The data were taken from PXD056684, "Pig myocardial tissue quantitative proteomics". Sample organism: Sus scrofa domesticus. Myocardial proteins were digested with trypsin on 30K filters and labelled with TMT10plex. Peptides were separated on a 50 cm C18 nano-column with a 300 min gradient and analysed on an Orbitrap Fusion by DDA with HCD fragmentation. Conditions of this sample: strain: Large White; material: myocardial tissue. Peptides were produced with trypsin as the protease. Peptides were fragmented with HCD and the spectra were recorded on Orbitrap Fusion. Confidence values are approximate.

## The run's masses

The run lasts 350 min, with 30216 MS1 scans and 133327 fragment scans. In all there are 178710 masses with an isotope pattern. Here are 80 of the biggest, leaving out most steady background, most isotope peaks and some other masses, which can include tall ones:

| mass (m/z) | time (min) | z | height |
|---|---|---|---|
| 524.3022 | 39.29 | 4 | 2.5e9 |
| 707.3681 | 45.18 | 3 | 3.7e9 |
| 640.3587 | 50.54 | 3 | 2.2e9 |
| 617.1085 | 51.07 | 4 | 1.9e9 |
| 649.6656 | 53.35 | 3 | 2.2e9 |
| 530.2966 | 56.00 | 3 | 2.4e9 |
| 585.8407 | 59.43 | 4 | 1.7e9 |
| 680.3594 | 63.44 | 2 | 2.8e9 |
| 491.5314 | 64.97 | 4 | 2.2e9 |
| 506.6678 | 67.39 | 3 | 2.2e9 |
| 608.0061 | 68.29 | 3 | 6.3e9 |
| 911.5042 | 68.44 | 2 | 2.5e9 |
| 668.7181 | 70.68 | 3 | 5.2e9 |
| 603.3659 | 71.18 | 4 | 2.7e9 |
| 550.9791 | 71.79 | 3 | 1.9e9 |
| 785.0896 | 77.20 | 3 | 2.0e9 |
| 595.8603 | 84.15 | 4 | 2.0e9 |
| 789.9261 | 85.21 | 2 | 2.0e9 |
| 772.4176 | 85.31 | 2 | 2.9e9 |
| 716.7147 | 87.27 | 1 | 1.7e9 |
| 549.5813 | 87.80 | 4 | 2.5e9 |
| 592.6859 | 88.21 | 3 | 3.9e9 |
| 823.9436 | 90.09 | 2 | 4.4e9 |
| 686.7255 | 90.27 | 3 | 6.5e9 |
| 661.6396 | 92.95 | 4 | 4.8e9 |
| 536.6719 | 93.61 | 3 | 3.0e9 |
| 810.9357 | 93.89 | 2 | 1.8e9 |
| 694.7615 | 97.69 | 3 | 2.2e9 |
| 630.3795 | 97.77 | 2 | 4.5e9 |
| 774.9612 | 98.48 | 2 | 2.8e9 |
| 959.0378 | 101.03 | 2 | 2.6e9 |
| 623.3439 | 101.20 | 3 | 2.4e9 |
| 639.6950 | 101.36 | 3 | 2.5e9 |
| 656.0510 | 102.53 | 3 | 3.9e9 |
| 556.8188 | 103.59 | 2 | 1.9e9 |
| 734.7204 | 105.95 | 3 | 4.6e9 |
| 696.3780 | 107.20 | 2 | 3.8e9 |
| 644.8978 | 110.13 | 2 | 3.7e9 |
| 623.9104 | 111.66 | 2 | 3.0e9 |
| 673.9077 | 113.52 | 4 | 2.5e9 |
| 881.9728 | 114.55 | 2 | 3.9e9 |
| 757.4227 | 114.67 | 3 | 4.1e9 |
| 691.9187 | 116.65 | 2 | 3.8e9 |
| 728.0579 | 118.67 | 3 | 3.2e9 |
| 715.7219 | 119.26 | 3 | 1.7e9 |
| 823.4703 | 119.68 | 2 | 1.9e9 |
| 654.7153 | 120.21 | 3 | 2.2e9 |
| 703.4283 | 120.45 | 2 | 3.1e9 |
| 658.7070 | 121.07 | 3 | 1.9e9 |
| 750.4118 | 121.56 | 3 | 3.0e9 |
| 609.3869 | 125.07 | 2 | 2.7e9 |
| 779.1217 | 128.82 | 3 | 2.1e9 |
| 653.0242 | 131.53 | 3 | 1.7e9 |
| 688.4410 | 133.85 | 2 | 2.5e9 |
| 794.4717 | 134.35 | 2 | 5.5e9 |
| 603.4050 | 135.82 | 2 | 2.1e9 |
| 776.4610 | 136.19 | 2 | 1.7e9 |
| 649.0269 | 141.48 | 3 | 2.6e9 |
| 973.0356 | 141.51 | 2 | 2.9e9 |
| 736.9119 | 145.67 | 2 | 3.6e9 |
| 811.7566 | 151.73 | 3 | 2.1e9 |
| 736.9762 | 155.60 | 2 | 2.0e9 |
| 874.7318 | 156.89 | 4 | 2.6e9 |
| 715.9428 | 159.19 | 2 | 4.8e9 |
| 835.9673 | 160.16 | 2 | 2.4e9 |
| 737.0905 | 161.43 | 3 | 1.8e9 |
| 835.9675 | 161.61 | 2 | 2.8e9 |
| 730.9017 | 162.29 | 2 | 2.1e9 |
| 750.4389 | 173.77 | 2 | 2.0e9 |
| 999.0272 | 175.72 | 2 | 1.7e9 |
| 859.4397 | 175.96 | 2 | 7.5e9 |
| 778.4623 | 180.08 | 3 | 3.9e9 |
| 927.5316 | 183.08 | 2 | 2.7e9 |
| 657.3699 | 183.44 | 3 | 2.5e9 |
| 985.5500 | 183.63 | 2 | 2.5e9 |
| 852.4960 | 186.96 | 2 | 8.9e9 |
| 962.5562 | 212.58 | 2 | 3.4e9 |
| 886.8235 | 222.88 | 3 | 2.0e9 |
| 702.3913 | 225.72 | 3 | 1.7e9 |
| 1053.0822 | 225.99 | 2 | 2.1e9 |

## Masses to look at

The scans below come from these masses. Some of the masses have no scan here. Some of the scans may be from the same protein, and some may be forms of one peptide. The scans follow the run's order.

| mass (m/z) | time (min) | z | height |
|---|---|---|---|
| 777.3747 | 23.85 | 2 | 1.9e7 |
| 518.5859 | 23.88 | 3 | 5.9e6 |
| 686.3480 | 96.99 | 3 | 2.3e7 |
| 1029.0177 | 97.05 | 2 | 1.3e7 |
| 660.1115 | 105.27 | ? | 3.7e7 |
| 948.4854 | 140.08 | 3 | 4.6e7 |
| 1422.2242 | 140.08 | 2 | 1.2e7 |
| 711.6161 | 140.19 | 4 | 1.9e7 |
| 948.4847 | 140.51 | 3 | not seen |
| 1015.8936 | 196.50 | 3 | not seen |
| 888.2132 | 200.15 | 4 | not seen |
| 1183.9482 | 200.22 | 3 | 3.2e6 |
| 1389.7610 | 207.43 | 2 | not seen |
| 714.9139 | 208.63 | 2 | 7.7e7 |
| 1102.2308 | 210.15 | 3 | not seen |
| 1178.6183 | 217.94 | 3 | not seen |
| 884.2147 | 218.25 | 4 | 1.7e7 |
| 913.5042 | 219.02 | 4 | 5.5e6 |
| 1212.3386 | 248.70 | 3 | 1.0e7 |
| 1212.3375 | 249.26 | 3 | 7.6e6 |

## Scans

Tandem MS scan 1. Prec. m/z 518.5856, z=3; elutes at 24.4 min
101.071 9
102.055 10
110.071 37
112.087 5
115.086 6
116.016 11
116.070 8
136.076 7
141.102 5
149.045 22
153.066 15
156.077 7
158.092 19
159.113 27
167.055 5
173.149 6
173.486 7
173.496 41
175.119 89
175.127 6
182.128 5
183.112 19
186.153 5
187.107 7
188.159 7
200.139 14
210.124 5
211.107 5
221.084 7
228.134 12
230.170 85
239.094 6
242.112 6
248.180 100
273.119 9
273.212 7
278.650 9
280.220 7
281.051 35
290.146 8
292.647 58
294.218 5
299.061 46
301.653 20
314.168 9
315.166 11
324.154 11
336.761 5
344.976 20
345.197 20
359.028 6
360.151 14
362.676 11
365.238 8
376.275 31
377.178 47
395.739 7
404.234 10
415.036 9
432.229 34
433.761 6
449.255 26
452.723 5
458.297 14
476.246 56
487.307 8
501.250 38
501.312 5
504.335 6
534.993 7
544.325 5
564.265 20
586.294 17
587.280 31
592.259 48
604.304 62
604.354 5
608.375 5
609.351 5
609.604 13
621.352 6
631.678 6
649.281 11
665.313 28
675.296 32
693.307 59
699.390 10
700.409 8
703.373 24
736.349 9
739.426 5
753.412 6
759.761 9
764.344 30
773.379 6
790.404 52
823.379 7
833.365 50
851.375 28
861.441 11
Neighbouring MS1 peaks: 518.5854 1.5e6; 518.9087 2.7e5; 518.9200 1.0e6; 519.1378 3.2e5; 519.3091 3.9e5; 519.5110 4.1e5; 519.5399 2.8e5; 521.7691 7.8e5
Leading candidate: (tmt)-DSC(cam)TASVQVSDR
ID confidence: 0.99
Assigned peaks: y1 = 175.119; y2 = 290.146; y3 = 377.178; y4 = 476.246; y5 = 604.304; y6 = 703.373; y7 = 790.404; y8 = 861.441; b1 = 345.197; b2 = 432.229; b3 = 592.259; b4 = 693.307; b5 = 764.344; b6 = 851.375; y1-NH3 = 158.092; y2-NH3 = 273.119; y3-NH3 = 360.151; y5-H2O = 586.294; y5-NH3 = 587.280; y7-NH3 = 773.379; b4-H2O = 675.296; b6-H2O = 833.365; a2 = 404.234; a3 = 564.265; a4 = 665.313; a5 = 736.349; a6 = 823.379; int. SV-CO = 159.113; int. SV = 187.107; int. VQ-CO = 200.139; int. VQ = 228.134; int. SVQ = 315.166; Q immonium = 101.071; R-NH3 immonium = 112.087; intact tag = 230.170

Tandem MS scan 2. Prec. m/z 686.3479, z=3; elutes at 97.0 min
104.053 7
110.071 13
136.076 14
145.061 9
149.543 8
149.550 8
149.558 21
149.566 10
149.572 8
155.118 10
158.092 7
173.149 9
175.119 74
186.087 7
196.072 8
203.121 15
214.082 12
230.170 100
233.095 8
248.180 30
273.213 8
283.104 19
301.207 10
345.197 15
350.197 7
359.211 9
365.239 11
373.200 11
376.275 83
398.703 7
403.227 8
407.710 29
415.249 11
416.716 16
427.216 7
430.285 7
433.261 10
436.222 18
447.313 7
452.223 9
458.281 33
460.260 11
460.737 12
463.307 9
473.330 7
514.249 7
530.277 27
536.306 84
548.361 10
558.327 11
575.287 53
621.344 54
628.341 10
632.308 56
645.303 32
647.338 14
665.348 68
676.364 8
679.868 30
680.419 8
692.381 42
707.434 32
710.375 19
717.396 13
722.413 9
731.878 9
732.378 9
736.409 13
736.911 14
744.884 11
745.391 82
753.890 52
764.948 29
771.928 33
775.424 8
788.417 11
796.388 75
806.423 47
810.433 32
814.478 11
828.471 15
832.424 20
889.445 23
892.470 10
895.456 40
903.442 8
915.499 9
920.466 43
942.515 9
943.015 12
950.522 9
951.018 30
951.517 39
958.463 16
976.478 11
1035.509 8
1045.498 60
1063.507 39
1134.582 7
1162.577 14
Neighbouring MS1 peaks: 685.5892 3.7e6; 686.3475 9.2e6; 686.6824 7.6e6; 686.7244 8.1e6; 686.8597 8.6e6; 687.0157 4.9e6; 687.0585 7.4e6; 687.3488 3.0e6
Leading candidate: (tmt)-ETN(deam)GLSGSSVVMEC(cam)K(tmt)
ID confidence: 0.99
Assigned peaks: y1 = 376.275; y2 = 536.306; y3 = 665.348; y4 = 796.388; y5 = 895.456; b1 = 359.211; b2 = 460.260; b3 = 575.287; b4 = 632.308; b5 = 745.391; b6 = 832.424; b7 = 889.445; b8 = 976.478; b9 = 1063.507; b10 = 1162.577; y3-H2O = 647.338; b8-H2O = 958.463; b9-H2O = 1045.498; a5 = 717.396; a9 = 1035.509; a10 = 1134.582; M immonium = 104.053; intact tag = 230.170

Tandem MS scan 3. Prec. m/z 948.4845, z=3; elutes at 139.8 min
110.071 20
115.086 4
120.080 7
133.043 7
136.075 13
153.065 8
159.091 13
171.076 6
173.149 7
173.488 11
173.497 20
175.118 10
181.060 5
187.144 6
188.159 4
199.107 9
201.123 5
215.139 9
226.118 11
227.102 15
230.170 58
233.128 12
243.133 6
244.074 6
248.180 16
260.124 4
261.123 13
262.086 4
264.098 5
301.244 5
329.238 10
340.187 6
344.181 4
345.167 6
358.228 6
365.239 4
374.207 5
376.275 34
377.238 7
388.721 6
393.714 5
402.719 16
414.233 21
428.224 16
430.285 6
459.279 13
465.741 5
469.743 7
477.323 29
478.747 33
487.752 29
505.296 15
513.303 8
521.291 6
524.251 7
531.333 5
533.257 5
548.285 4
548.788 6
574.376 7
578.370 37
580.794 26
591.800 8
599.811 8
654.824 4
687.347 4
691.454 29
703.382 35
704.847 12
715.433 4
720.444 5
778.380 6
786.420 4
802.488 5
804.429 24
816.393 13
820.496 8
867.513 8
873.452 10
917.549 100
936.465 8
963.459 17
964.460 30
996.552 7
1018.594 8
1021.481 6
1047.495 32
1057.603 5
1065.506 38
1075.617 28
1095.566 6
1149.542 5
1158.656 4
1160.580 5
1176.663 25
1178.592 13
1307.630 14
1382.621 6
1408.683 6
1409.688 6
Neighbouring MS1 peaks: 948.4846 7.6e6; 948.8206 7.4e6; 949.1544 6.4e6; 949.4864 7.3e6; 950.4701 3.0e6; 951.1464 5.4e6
Leading candidate: (tmt)-VTTGDTC(cam)TLEC(cam)TVTGTPELTTK(tmt)
ID confidence: 0.98
Assigned peaks: y1 = 376.275; y2 = 477.323; y3 = 578.370; y4 = 691.454; y5 = 820.496; y6 = 917.549; y6++ = 459.279; y7 = 1018.594; y8 = 1075.617; y9 = 1176.663; b1 = 329.238; b2 = 430.285; b3 = 531.333; b5 = 703.382; b6 = 804.429; b7 = 964.460; b8 = 1065.506; b9 = 1178.592; b10 = 1307.630; y5-H2O = 802.488; y8-H2O = 1057.603; y9-H2O = 1158.656; b6-H2O = 786.420; b8-H2O = 1047.495; b9-H2O = 1160.580; a1 = 301.244; a7 = 936.465; int. TL-CO = 187.144; int. TP = 199.107; int. TV = 201.123; int. TL = 215.139; int. PE = 227.102; int. LE = 243.133; int. TC(cam)-H2O = 244.074; int. TTG = 260.124; int. TC(cam) = 262.086; int. PEL = 340.187; int. TLE = 344.181; C(cam) immonium = 133.043; intact tag = 230.170

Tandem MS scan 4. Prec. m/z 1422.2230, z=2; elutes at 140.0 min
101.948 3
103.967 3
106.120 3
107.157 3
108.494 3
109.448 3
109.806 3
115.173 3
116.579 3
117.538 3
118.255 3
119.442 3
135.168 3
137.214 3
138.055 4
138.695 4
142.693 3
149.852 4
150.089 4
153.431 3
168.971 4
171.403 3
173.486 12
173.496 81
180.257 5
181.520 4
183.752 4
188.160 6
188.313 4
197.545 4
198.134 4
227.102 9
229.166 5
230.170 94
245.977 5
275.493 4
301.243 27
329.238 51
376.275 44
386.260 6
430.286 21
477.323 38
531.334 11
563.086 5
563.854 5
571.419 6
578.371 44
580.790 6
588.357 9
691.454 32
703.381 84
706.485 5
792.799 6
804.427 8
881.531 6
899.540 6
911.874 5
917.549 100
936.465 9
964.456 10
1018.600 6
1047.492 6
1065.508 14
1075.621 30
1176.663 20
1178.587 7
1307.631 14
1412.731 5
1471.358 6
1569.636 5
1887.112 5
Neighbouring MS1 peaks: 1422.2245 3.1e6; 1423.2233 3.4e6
The same neutral mass as scan 3, in a different charge state and at about the same time. Shared peaks include scan 3's y1, y2, y3, y4, y6, y7, y8 and y9.
Leading candidate: (tmt)-VTTGDTC(cam)TLEC(cam)TVTGTPELTTK(tmt)
ID confidence: 0.99
Assigned peaks: y1 = 376.275; y2 = 477.323; y3 = 578.371; y4 = 691.454; y6 = 917.549; y7 = 1018.600; y8 = 1075.621; y9 = 1176.663; b1 = 329.238; b2 = 430.286; b3 = 531.334; b4 = 588.357; b5 = 703.381; b6 = 804.427; b7 = 964.456; b8 = 1065.508; b9 = 1178.587; b10 = 1307.631; y6-H2O = 899.540; b8-H2O = 1047.492; a1 = 301.243; a7 = 936.465; int. PE = 227.102; intact tag = 230.170

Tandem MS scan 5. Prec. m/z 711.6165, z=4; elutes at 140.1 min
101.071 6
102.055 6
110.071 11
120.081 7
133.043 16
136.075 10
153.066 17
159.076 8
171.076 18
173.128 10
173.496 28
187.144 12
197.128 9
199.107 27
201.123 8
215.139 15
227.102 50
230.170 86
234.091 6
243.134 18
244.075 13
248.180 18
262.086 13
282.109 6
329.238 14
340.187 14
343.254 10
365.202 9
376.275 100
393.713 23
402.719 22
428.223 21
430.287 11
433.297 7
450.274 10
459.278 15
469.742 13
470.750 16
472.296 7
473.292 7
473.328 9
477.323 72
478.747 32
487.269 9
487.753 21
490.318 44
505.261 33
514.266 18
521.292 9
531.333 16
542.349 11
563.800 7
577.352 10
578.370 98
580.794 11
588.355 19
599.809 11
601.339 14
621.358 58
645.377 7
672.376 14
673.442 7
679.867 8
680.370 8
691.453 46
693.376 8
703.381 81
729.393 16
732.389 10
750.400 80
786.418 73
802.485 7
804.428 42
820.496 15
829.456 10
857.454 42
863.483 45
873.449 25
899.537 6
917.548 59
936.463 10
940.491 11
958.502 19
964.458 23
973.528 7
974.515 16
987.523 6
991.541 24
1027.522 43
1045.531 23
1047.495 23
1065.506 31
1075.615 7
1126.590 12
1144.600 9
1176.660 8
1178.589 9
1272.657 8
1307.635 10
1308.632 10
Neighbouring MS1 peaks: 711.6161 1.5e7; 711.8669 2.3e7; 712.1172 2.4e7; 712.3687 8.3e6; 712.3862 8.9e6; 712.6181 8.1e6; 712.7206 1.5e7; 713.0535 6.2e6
The same neutral mass as scan 3, at another charge and at about the same time. The peaks in common include that scan's y2, y3, y4, y5, y6, y6++, y8 and y9.
Leading candidate: (tmt)-VTTGDTC(cam)TLEC(cam)TVTGTPELTTK(tmt)
ID confidence: 0.99
Assigned peaks: y1 = 376.275; y2 = 477.323; y3 = 578.370; y4 = 691.453; y5 = 820.496; y6 = 917.548; y6++ = 459.278; y8 = 1075.615; y9 = 1176.660; y15++ = 940.491; b1 = 329.238; b2 = 430.287; b3 = 531.333; b4 = 588.355; b5 = 703.381; b6 = 804.428; b7 = 964.458; b8 = 1065.506; b9 = 1178.589; b10 = 1307.635; y4-H2O = 673.442; y5-H2O = 802.485; y6-H2O = 899.537; y6-H2O++ = 450.274; b6-H2O = 786.418; b8-H2O = 1047.495; a7 = 936.463; int. PEL = 340.187; E immonium = 102.055; C(cam) immonium = 133.043; intact tag = 230.170; b10 iso1 = 1308.632
Looks chimeric with: (tmt)-LEEAGGATSVQIEMNK(tmt)/3 at m/z 712.39, with b2 = 472.296; y2 = 490.318; b3 = 601.339; y3 = 621.358; b4 = 672.376; b5 = 729.393; y4 = 750.400; b7 = 857.454; y5 = 863.483; b8 = 958.502; y6 = 991.541; b9 = 1045.531; b10 = 1144.600; b11 = 1272.657

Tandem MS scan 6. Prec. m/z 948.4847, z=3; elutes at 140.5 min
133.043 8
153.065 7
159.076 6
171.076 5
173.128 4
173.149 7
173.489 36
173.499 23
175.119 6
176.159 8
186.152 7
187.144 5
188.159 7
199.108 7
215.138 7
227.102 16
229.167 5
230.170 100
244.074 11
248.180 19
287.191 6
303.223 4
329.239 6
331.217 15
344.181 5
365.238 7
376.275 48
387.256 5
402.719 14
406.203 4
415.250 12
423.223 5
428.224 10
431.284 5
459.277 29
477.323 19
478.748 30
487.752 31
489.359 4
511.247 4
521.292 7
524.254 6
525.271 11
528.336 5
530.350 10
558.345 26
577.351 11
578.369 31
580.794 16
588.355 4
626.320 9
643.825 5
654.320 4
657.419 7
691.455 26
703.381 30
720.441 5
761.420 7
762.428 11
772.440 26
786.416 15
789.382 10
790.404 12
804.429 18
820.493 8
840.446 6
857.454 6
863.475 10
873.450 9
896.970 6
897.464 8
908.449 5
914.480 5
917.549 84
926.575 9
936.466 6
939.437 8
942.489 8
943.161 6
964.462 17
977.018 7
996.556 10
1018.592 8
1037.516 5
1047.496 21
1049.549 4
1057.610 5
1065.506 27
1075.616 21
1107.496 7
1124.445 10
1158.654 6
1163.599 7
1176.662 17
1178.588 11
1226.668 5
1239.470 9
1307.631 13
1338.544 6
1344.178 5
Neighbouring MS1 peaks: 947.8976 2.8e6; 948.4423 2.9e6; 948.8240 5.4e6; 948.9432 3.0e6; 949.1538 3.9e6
The same precursor as scan 3. Recurring here: scan 3's y3, y4, y5, y6, y6++, y7, y8 and y9.
Leading candidate: (tmt)-VTTGDTC(cam)TLEC(cam)TVTGTPELTTK(tmt)
ID confidence: 0.99
Assigned peaks: y1 = 376.275; y2 = 477.323; y3 = 578.369; y4 = 691.455; y5 = 820.493; y6 = 917.549; y6++ = 459.277; y7 = 1018.592; y8 = 1075.616; y9 = 1176.662; b1 = 329.239; b4 = 588.355; b5 = 703.381; b6 = 804.429; b7 = 964.462; b8 = 1065.506; b9 = 1178.588; b10 = 1307.631; y8-H2O = 1057.610; y9-H2O = 1158.654; b6-H2O = 786.416; b8-H2O = 1047.496; a7 = 936.466; a8 = 1037.516; p-H2O+++ = 942.489; int. TLE = 344.181; C(cam) immonium = 133.043; intact tag = 230.170

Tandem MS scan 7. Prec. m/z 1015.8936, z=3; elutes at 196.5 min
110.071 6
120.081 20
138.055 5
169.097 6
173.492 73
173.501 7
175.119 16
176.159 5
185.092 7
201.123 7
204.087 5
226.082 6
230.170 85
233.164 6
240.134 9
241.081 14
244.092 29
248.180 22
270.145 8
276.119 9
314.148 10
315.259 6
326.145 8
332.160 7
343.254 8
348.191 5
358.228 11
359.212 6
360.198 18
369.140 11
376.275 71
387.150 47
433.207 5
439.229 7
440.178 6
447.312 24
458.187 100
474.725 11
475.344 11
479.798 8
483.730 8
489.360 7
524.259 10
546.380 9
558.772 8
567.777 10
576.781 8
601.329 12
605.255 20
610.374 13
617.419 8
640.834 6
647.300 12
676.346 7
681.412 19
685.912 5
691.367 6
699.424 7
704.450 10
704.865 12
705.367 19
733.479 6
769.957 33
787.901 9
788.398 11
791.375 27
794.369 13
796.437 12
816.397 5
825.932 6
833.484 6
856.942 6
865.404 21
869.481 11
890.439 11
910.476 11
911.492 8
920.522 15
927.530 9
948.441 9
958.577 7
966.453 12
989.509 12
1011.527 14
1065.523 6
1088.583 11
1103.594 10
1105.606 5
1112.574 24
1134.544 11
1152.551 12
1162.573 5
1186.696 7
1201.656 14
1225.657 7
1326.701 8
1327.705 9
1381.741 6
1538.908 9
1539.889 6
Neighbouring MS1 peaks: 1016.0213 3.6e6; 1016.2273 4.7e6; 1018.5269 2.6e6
Leading candidate: (tmt)-QEC(cam)FATVSILEPAAIVEK(tmt)PESIR
ID confidence: 0.99
Assigned peaks: y1 = 175.119; y5 = 601.329; y6 = 958.577; y6++ = 479.798; y8 = 1186.696; y10++ = 685.912; y12 = 1538.908; y12++ = 769.957; b1 = 358.228; b3 = 647.300; b4 = 794.369; b5 = 865.404; b6 = 966.453; b7 = 1065.523; b8 = 1152.551; b6-H2O = 948.441; b8-H2O = 1134.544; b20-NH3++ = 1327.705; F immonium = 120.081; intact tag = 230.170

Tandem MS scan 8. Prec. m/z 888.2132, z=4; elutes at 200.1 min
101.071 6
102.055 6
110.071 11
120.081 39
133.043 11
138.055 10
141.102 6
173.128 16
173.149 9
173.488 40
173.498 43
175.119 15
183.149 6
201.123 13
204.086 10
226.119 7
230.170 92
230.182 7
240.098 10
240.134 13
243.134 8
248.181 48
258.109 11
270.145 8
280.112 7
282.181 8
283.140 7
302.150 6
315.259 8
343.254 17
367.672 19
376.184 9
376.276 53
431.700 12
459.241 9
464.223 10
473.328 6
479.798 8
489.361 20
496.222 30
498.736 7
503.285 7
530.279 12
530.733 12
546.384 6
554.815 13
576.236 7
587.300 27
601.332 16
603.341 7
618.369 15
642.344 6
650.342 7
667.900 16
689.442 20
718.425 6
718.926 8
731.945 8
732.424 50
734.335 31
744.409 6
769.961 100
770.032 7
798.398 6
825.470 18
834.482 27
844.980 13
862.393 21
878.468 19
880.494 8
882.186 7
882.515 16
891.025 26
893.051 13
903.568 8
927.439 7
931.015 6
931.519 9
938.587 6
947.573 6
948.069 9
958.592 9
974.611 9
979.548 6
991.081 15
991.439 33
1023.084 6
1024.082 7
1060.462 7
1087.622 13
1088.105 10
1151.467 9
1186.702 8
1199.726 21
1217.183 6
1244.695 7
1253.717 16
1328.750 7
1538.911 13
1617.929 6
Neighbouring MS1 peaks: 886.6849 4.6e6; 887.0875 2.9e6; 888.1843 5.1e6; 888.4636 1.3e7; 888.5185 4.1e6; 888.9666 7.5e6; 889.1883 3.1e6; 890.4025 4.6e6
Against scan 7, this peptide measures about 504.16 Da heavier. The peaks in common include that scan's y1, y5, y6, y6++, y8, y12 and y12++. Moved by the same mass: that scan's b1 to 862.393 (b6 here), b3 to 1151.467 (b8 here).
Leading candidate: (tmt)-NDAGM(ox)QEC(cam)FATVSILEPAAIVEK(tmt)PESIR
ID confidence: 0.99
Assigned peaks: y1 = 175.119; y5 = 601.332; y6 = 958.592; y6++ = 479.798; y8 = 1186.702; y12 = 1538.911; y12++ = 769.961; y13++ = 834.482; y14++ = 891.025; y15++ = 947.573; y16++ = 991.081; b2 = 459.241; b3 = 530.279; b4 = 587.300; b5 = 734.335; b6 = 862.393; b7 = 991.439; b8 = 1151.467; y13-H2O++ = 825.470; y14-NH3++ = 882.515; b6-CH4SO = 798.398; b7-CH4SO = 927.439; int. PAA = 240.134; Q immonium = 101.071; E immonium = 102.055; F immonium = 120.081; C(cam) immonium = 133.043; intact tag = 230.170; y15++ iso1 = 948.069

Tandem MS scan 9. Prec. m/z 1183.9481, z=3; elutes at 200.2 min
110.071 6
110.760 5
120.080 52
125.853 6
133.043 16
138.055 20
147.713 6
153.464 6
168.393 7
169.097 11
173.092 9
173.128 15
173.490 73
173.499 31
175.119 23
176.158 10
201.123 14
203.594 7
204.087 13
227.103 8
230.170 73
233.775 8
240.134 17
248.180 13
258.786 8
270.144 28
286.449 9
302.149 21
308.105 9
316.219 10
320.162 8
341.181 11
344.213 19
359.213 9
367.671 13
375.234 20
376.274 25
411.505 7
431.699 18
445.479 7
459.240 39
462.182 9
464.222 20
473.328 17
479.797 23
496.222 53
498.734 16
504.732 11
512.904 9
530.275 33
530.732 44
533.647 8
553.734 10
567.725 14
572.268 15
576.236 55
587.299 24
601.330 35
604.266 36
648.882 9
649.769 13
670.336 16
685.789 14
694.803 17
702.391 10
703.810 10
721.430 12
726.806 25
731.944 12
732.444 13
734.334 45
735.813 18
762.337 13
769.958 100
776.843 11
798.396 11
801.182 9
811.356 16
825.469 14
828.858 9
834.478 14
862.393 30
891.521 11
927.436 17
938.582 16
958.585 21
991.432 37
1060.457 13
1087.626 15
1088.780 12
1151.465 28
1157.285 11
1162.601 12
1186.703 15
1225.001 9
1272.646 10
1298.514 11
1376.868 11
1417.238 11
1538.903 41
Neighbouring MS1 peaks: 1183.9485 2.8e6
The same neutral mass as scan 8, at another charge and at about the same time. Shared peaks include scan 8's y1, y5, y6, y6++, y8, y12, y12++ and y13++.
Leading candidate: (tmt)-NDAGM(ox)QEC(cam)FATVSILEPAAIVEK(tmt)PESIR
ID confidence: 0.99
Assigned peaks: y1 = 175.119; y3 = 375.234; y5 = 601.330; y6 = 958.585; y6++ = 479.797; y7 = 1087.626; y8 = 1186.703; y11++ = 721.430; y12 = 1538.903; y12++ = 769.958; y13++ = 834.478; b1 = 344.213; b2 = 459.240; b3 = 530.275; b4 = 587.299; b5 = 734.334; b6 = 862.393; b7 = 991.432; b8 = 1151.465; y13-H2O++ = 825.469; b5-CH4SO = 670.336; b6-CH4SO = 798.396; b7-CH4SO = 927.436; a1 = 316.219; int. PAA = 240.134; int. FAT-H2O = 302.149; int. FAT = 320.162; F immonium = 120.080; C(cam) immonium = 133.043; intact tag = 230.170

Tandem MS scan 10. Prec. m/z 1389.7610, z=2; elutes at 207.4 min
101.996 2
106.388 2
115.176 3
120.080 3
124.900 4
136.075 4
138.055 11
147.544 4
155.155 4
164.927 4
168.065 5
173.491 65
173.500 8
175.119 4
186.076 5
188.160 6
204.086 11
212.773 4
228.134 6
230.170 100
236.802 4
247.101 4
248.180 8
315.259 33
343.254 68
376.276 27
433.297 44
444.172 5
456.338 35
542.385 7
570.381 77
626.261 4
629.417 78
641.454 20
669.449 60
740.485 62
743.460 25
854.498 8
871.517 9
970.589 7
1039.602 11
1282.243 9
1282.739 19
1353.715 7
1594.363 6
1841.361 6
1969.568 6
Leading candidate: (tmt)-IINVAPSDSGVYSFEVQNPVGK(tmt)
ID confidence: 0.99
Assigned peaks: y1 = 376.276; y2 = 433.297; y4 = 629.417; y5 = 743.460; y6 = 871.517; y7 = 970.589; b1 = 343.254; b2 = 456.338; b3 = 570.381; b4 = 669.449; b5 = 740.485; b8 = 1039.602; y6-NH3 = 854.498; a1 = 315.259; a3 = 542.385; a4 = 641.454; int. IN = 228.134; int. PSDSG = 444.172; F immonium = 120.080; Y immonium = 136.075; intact tag = 230.170

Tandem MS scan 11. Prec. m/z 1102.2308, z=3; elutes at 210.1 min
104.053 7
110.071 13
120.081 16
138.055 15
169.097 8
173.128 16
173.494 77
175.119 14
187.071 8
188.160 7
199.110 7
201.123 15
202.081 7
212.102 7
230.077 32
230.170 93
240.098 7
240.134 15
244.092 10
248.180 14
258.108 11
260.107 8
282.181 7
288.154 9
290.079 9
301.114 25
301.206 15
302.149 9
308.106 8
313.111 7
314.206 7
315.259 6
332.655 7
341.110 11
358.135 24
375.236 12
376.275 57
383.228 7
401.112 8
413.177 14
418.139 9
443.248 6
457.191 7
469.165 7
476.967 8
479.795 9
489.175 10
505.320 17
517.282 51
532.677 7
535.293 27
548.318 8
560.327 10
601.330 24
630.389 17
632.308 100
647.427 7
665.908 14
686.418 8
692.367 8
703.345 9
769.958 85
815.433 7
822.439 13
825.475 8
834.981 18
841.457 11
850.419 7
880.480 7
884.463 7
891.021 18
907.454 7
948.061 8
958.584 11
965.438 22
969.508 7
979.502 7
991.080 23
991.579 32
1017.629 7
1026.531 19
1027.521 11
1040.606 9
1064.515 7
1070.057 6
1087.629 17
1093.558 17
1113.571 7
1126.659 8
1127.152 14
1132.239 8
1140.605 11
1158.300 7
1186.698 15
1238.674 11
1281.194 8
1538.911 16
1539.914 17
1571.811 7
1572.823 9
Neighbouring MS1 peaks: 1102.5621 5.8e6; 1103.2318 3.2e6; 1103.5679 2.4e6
Against scan 9, the neutral mass is about 245.15 Da lighter. The peaks in common include scan 9's y3, y5, y6, y6++, y7, y8, y12 and y12++. Moved by the same mass: that scan's b5 to 489.175.
Leading candidate: NDAGMQEC(cam)FATVSILEPAAIVEK(tmt)PESIR
ID confidence: 0.99
Assigned peaks: y1 = 175.119; y3 = 375.236; y5 = 601.330; y6 = 958.584; y6++ = 479.795; y7 = 1087.629; y8 = 1186.698; y12 = 1538.911; y12++ = 769.958; y14++ = 891.021; y16++ = 991.080; y17++ = 1040.606; y19++ = 1126.659; b2 = 230.077; b3 = 301.114; b4 = 358.135; b5 = 489.175; y13-H2O++ = 825.475; b4-NH3 = 341.110; a2 = 202.081; int. PAA = 240.134; int. DAG = 244.092; int. AGM = 260.107; int. TVS = 288.154; int. SIL = 314.206; int. QEC(cam) = 418.139; int. SILE = 443.248; M immonium = 104.053; F immonium = 120.081; intact tag = 230.170; y16++ iso1 = 991.579; y19++ iso1 = 1127.152; y12 iso1 = 1539.914

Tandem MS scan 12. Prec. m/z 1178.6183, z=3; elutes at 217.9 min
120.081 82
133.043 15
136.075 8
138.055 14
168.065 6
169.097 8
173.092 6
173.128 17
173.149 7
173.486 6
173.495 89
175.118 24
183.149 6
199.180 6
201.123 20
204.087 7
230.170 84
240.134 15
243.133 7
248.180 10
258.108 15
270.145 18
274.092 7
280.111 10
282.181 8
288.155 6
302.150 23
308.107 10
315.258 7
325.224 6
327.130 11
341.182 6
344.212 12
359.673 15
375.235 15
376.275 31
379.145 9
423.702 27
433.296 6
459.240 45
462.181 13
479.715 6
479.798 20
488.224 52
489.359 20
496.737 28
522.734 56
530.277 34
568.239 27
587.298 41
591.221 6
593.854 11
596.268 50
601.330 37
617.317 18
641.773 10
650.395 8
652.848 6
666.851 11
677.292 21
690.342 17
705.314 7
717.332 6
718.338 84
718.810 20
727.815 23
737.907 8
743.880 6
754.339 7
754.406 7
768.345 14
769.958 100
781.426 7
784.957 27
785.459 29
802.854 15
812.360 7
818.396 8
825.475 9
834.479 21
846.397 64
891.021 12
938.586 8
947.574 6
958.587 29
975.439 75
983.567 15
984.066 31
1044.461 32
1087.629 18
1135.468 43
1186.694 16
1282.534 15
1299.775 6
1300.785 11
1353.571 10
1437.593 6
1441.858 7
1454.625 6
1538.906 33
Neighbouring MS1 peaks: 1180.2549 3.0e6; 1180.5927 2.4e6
Compared with scan 11, this peptide measures about 229.16 Da heavier. Recurring here: scan 11's y5, y6, y6++, y7, y8, y12, y12++ and y14++. Shifted by that mass: that scan's b2 to 459.240, b3 to 530.277, b4 to 587.298, b5 to 718.338.
Leading candidate: (tmt)-NDAGMQEC(cam)FATVSILEPAAIVEK(tmt)PESIR
ID confidence: 0.99
Assigned peaks: y1 = 175.118; y3 = 375.235; y5 = 601.330; y6 = 958.587; y6++ = 479.798; y7 = 1087.629; y8 = 1186.694; y8++ = 593.854; y9 = 1299.775; y9++ = 650.395; y11 = 1441.858; y12 = 1538.906; y12++ = 769.958; y13++ = 834.479; y14++ = 891.021; b1 = 344.212; b2 = 459.240; b3 = 530.277; b4 = 587.298; b5 = 718.338; b6 = 846.397; b7 = 975.439; b8 = 1135.468; b9 = 1282.534; b10 = 1353.571; b11 = 1454.625; y13-H2O++ = 825.475; b11-NH3 = 1437.593; a5 = 690.342; int. PA = 169.097; int. AT = 173.092; int. TV-CO = 173.128; int. TV = 201.123; int. PAA = 240.134; int. LE = 243.133; int. QE = 258.108; int. TVS-H2O = 270.145; int. C(cam)F-CO = 280.111; int. TVS = 288.155; int. C(cam)F = 308.107; int. C(cam)FA = 379.145; F immonium = 120.081; C(cam) immonium = 133.043; intact tag = 230.170

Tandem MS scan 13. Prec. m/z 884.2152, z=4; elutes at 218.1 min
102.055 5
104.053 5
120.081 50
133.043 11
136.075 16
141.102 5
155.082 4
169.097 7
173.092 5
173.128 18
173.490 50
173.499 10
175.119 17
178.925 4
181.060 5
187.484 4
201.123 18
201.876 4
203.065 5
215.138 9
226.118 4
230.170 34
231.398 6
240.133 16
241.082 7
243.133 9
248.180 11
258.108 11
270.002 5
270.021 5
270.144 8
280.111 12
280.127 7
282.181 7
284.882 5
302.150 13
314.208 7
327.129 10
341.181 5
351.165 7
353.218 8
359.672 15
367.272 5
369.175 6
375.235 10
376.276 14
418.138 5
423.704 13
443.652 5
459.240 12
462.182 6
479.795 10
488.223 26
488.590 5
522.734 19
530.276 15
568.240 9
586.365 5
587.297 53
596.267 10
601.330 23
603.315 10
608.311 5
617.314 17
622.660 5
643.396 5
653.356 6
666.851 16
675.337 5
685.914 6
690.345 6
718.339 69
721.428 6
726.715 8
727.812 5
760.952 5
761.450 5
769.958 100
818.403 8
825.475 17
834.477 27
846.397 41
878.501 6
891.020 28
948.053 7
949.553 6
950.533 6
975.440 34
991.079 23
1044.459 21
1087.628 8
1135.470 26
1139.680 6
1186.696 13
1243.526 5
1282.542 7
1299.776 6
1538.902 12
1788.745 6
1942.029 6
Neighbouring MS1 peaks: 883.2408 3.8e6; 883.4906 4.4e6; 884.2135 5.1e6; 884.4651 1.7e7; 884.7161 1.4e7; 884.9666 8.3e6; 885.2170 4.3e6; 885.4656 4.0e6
Same neutral mass as scan 12, in a different charge state and at about the same time. The peaks in common include that scan's y6++, y7, y8, y9, y12, y12++, y13++ and y14++.
Leading candidate: (tmt)-NDAGMQEC(cam)FATVSILEPAAIVEK(tmt)PESIR
ID confidence: 0.99
Assigned peaks: y1 = 175.119; y3 = 375.235; y5 = 601.330; y6++ = 479.795; y7 = 1087.628; y8 = 1186.696; y9 = 1299.776; y10++ = 685.914; y11++ = 721.428; y12 = 1538.902; y12++ = 769.958; y13++ = 834.477; y14++ = 891.020; y16++ = 991.079; b2 = 459.240; b3 = 530.276; b4 = 587.297; b5 = 718.339; b6 = 846.397; b7 = 975.440; b8 = 1135.470; b9 = 1282.542; y12-H2O++ = 760.952; y12-NH3++ = 761.450; y13-H2O++ = 825.475; a5 = 690.345; a6 = 818.403; int. PA-CO = 141.102; int. AT-H2O = 155.082; int. PA = 169.097; int. AT = 173.092; int. TV-CO = 173.128; int. TV = 201.123; int. LE-CO = 215.138; int. PAA = 240.133; int. LE = 243.133; int. QE = 258.108; int. SIL = 314.208; int. PAAI = 353.218; int. EPAA = 369.175; int. QEC(cam) = 418.138; E immonium = 102.055; M immonium = 104.053; F immonium = 120.081; C(cam) immonium = 133.043; intact tag = 230.170

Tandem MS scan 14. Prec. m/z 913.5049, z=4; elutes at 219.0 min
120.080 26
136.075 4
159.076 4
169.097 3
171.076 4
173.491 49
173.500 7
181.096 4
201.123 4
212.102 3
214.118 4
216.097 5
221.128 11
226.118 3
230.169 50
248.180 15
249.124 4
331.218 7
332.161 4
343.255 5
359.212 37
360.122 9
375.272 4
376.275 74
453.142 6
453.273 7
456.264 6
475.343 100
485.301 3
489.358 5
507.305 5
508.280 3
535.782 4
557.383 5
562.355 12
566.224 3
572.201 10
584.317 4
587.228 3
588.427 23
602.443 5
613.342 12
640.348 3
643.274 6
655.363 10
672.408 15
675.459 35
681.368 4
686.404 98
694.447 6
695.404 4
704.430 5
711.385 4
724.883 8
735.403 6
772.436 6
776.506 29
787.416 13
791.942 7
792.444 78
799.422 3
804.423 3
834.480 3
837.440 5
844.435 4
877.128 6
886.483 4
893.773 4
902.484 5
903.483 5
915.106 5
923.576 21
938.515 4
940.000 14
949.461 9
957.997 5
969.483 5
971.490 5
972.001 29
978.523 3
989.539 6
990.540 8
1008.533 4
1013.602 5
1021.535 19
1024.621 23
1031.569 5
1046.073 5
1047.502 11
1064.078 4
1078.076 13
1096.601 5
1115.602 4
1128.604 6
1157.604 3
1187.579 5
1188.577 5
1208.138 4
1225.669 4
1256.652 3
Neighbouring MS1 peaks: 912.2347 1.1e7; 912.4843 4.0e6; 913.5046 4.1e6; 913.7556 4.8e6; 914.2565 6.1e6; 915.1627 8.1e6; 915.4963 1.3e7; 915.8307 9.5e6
Leading candidate: (tmt)-EPPSFVQK(tmt)PDPM(ox)DVLTGTNVTFTSIVK(tmt)
ID confidence: 0.99
Assigned peaks: y1 = 376.275; y2 = 475.343; y3 = 588.427; y4 = 675.459; y5 = 776.506; y6 = 923.576; y7 = 1024.621; y8++ = 562.355; b1 = 359.212; b2 = 456.264; b4 = 640.348; b5 = 787.416; b6 = 886.483; b8++ = 686.404; b10++ = 792.444; b13++ = 972.001; b14++ = 1021.535; b15++ = 1078.076; b16++ = 1128.604; a1 = 331.218; int. TG = 159.076; int. VT = 201.123; int. NV = 214.118; int. TN = 216.097; int. TF-CO = 221.128; int. TF = 249.124; int. PSF = 332.161; int. DPM(ox) = 360.122; int. PDPM(ox)D = 572.201; F immonium = 120.080; intact tag = 230.169

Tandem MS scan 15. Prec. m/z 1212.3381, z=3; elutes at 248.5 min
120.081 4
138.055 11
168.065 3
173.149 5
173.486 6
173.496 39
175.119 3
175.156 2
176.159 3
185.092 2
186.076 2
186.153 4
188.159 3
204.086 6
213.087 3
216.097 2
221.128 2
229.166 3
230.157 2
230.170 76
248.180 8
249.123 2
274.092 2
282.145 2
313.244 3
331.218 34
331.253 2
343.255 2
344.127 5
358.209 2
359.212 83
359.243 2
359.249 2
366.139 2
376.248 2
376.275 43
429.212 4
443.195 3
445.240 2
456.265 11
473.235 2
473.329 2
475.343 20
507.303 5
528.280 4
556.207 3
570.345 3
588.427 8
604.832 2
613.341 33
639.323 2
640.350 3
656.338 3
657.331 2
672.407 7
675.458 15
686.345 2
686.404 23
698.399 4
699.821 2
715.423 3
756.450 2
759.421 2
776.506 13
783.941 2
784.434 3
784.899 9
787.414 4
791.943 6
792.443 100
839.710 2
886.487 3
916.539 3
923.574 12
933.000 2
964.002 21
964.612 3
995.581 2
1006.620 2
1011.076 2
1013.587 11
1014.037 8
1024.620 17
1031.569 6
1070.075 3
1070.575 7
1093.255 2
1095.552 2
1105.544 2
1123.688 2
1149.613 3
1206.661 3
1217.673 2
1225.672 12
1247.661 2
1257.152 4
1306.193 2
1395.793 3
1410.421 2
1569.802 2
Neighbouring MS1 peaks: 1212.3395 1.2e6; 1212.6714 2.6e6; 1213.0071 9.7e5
Against scan 14, the neutral mass is about 16.00 Da lighter. Shared peaks include scan 14's b10++, y1, y2, y3, y4, y5, y6 and y7. Shifted by that mass, divided by the ion's charge: scan 14's b13++ to 964.002, b15++ to 1070.075.
Leading candidate: (tmt)-EPPSFVQK(tmt)PDPMDVLTGTNVTFTSIVK(tmt)
ID confidence: 0.99
Assigned peaks: y1 = 376.275; y2 = 475.343; y3 = 588.427; y4 = 675.458; y5 = 776.506; y6 = 923.574; y7 = 1024.620; y8 = 1123.688; y11 = 1395.793; y11++ = 698.399; b1 = 359.212; b2 = 456.265; b4 = 640.350; b5 = 787.414; b6 = 886.487; b8++ = 686.404; b10++ = 792.443; b13++ = 964.002; b15++ = 1070.075; b20++ = 1306.193; y1-NH3 = 359.249; y7-H2O = 1006.620; b19-H2O++ = 1247.661; a1 = 331.218; a5 = 759.421; p-NH3+++ = 1206.661; int. PS = 185.092; int. PD = 213.087; int. TN = 216.097; int. TF-CO = 221.128; int. TF = 249.123; int. PPS = 282.145; int. DPM = 344.127; int. PPSF = 429.212; int. PMDV = 443.195; int. PPSFV = 528.280; int. PDPMD = 556.207; int. K(tmt)PD = 570.345; int. PPSFVQ = 656.338; int. PSFVQK(tmt) = 916.539; F immonium = 120.081; intact tag = 230.170; b15++ iso1 = 1070.575

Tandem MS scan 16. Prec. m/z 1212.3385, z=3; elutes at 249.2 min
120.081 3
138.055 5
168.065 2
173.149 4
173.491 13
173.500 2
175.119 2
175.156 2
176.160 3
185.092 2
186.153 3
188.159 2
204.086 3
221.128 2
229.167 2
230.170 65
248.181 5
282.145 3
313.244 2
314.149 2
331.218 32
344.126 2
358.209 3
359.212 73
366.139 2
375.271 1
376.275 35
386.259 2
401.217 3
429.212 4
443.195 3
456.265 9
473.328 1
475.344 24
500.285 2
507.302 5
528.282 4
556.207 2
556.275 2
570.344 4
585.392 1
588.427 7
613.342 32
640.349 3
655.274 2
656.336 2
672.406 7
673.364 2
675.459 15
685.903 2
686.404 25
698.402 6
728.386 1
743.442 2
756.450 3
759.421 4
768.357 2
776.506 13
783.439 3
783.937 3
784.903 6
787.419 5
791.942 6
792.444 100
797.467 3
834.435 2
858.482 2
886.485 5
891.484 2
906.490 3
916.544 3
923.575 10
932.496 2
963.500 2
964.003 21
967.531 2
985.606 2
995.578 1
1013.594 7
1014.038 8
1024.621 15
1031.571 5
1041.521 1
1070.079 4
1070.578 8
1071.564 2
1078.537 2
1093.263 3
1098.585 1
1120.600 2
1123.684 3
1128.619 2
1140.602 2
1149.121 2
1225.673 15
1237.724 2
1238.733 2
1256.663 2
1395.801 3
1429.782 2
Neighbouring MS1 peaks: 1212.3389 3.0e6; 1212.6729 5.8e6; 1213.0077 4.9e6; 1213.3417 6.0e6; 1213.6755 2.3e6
The same precursor as scan 15. Shared peaks include that scan's y3, y4, y5, y6, y7, y8, y11 and y11++.
Leading candidate: (tmt)-EPPSFVQK(tmt)PDPMDVLTGTNVTFTSIVK(tmt)
ID confidence: 0.99
Assigned peaks: y1 = 376.275; y2 = 475.344; y3 = 588.427; y4 = 675.459; y5 = 776.506; y6 = 923.575; y7 = 1024.621; y8 = 1123.684; y9 = 1237.724; y11 = 1395.801; y11++ = 698.402; b1 = 359.212; b2 = 456.265; b4 = 640.349; b5 = 787.419; b6 = 886.485; b8++ = 686.404; b10++ = 792.444; b12++ = 906.490; b13++ = 964.003; b15++ = 1070.079; b16++ = 1120.600; b17++ = 1149.121; b19++ = 1256.663; b10-H2O++ = 783.439; b10-NH3++ = 783.937; b17-NH3++ = 1140.602; a1 = 331.218; a5 = 759.421; int. PS = 185.092; int. PPS = 282.145; int. DPM = 344.126; int. PPSF = 429.212; int. PMDV = 443.195; int. PPSFV = 528.282; int. PDPMD = 556.207; int. PMDVL = 556.275; int. K(tmt)PD = 570.344; int. VQK(tmt) = 585.392; int. PDPMDV = 655.274; int. PPSFVQ = 656.336; int. PSFVQK(tmt) = 916.544; F immonium = 120.081; intact tag = 230.170; b15++ iso1 = 1070.578; y9 iso1 = 1238.733

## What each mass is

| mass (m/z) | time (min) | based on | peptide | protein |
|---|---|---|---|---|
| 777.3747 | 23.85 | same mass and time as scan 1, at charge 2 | (tmt)-DSC(cam)TASVQVSDR | Titin (A0A480SN35) |
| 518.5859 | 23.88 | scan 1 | (tmt)-DSC(cam)TASVQVSDR | Titin (A0A480SN35) |
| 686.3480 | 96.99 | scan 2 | (tmt)-ETN(deam)GLSGSSVVMEC(cam)K(tmt) | Titin (A0A480SN35) |
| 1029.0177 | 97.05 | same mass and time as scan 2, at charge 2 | (tmt)-ETN(deam)GLSGSSVVMEC(cam)K(tmt) | Titin (A0A480SN35) |
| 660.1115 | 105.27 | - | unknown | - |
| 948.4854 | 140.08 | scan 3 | (tmt)-VTTGDTC(cam)TLEC(cam)TVTGTPELTTK(tmt) | Titin (A0A480SN35) |
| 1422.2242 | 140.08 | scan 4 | (tmt)-VTTGDTC(cam)TLEC(cam)TVTGTPELTTK(tmt) | Titin (A0A480SN35) |
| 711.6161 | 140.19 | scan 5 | (tmt)-VTTGDTC(cam)TLEC(cam)TVTGTPELTTK(tmt) | Titin (A0A480SN35) |
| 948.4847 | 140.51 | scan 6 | (tmt)-VTTGDTC(cam)TLEC(cam)TVTGTPELTTK(tmt) | Titin (A0A480SN35) |
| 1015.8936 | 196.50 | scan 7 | (tmt)-QEC(cam)FATVSILEPAAIVEK(tmt)PESIR | Titin (A0A480SN35) |
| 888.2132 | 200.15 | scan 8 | (tmt)-NDAGM(ox)QEC(cam)FATVSILEPAAIVEK(tmt)PESIR | Titin (A0A480SN35) |
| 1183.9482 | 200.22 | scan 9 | (tmt)-NDAGM(ox)QEC(cam)FATVSILEPAAIVEK(tmt)PESIR | Titin (A0A480SN35) |
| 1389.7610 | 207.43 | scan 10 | (tmt)-IINVAPSDSGVYSFEVQNPVGK(tmt) | Titin (A0A480SN35) |
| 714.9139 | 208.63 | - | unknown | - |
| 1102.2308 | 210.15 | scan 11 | NDAGMQEC(cam)FATVSILEPAAIVEK(tmt)PESIR | Titin (A0A480SN35) |
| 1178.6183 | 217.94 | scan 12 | (tmt)-NDAGMQEC(cam)FATVSILEPAAIVEK(tmt)PESIR | Titin (A0A480SN35) |
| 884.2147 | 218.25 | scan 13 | (tmt)-NDAGMQEC(cam)FATVSILEPAAIVEK(tmt)PESIR | Titin (A0A480SN35) |
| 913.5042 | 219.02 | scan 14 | (tmt)-EPPSFVQK(tmt)PDPM(ox)DVLTGTNVTFTSIVK(tmt) | Titin (A0A480SN35) |
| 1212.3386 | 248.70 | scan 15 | (tmt)-EPPSFVQK(tmt)PDPMDVLTGTNVTFTSIVK(tmt) | Titin (A0A480SN35) |
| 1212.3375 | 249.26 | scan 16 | (tmt)-EPPSFVQK(tmt)PDPMDVLTGTNVTFTSIVK(tmt) | Titin (A0A480SN35) |

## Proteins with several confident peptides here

- Scans 1, 2, 3, 4, 5, 6, 7, 8, 9, 10, 11, 12, 13, 14, 15 and 16: 7 peptides of Titin (A0A480SN35). These scans cover residues 3036-3085, 3112-3145, 3157-3171 and 3240-3266 of its 28113 residues.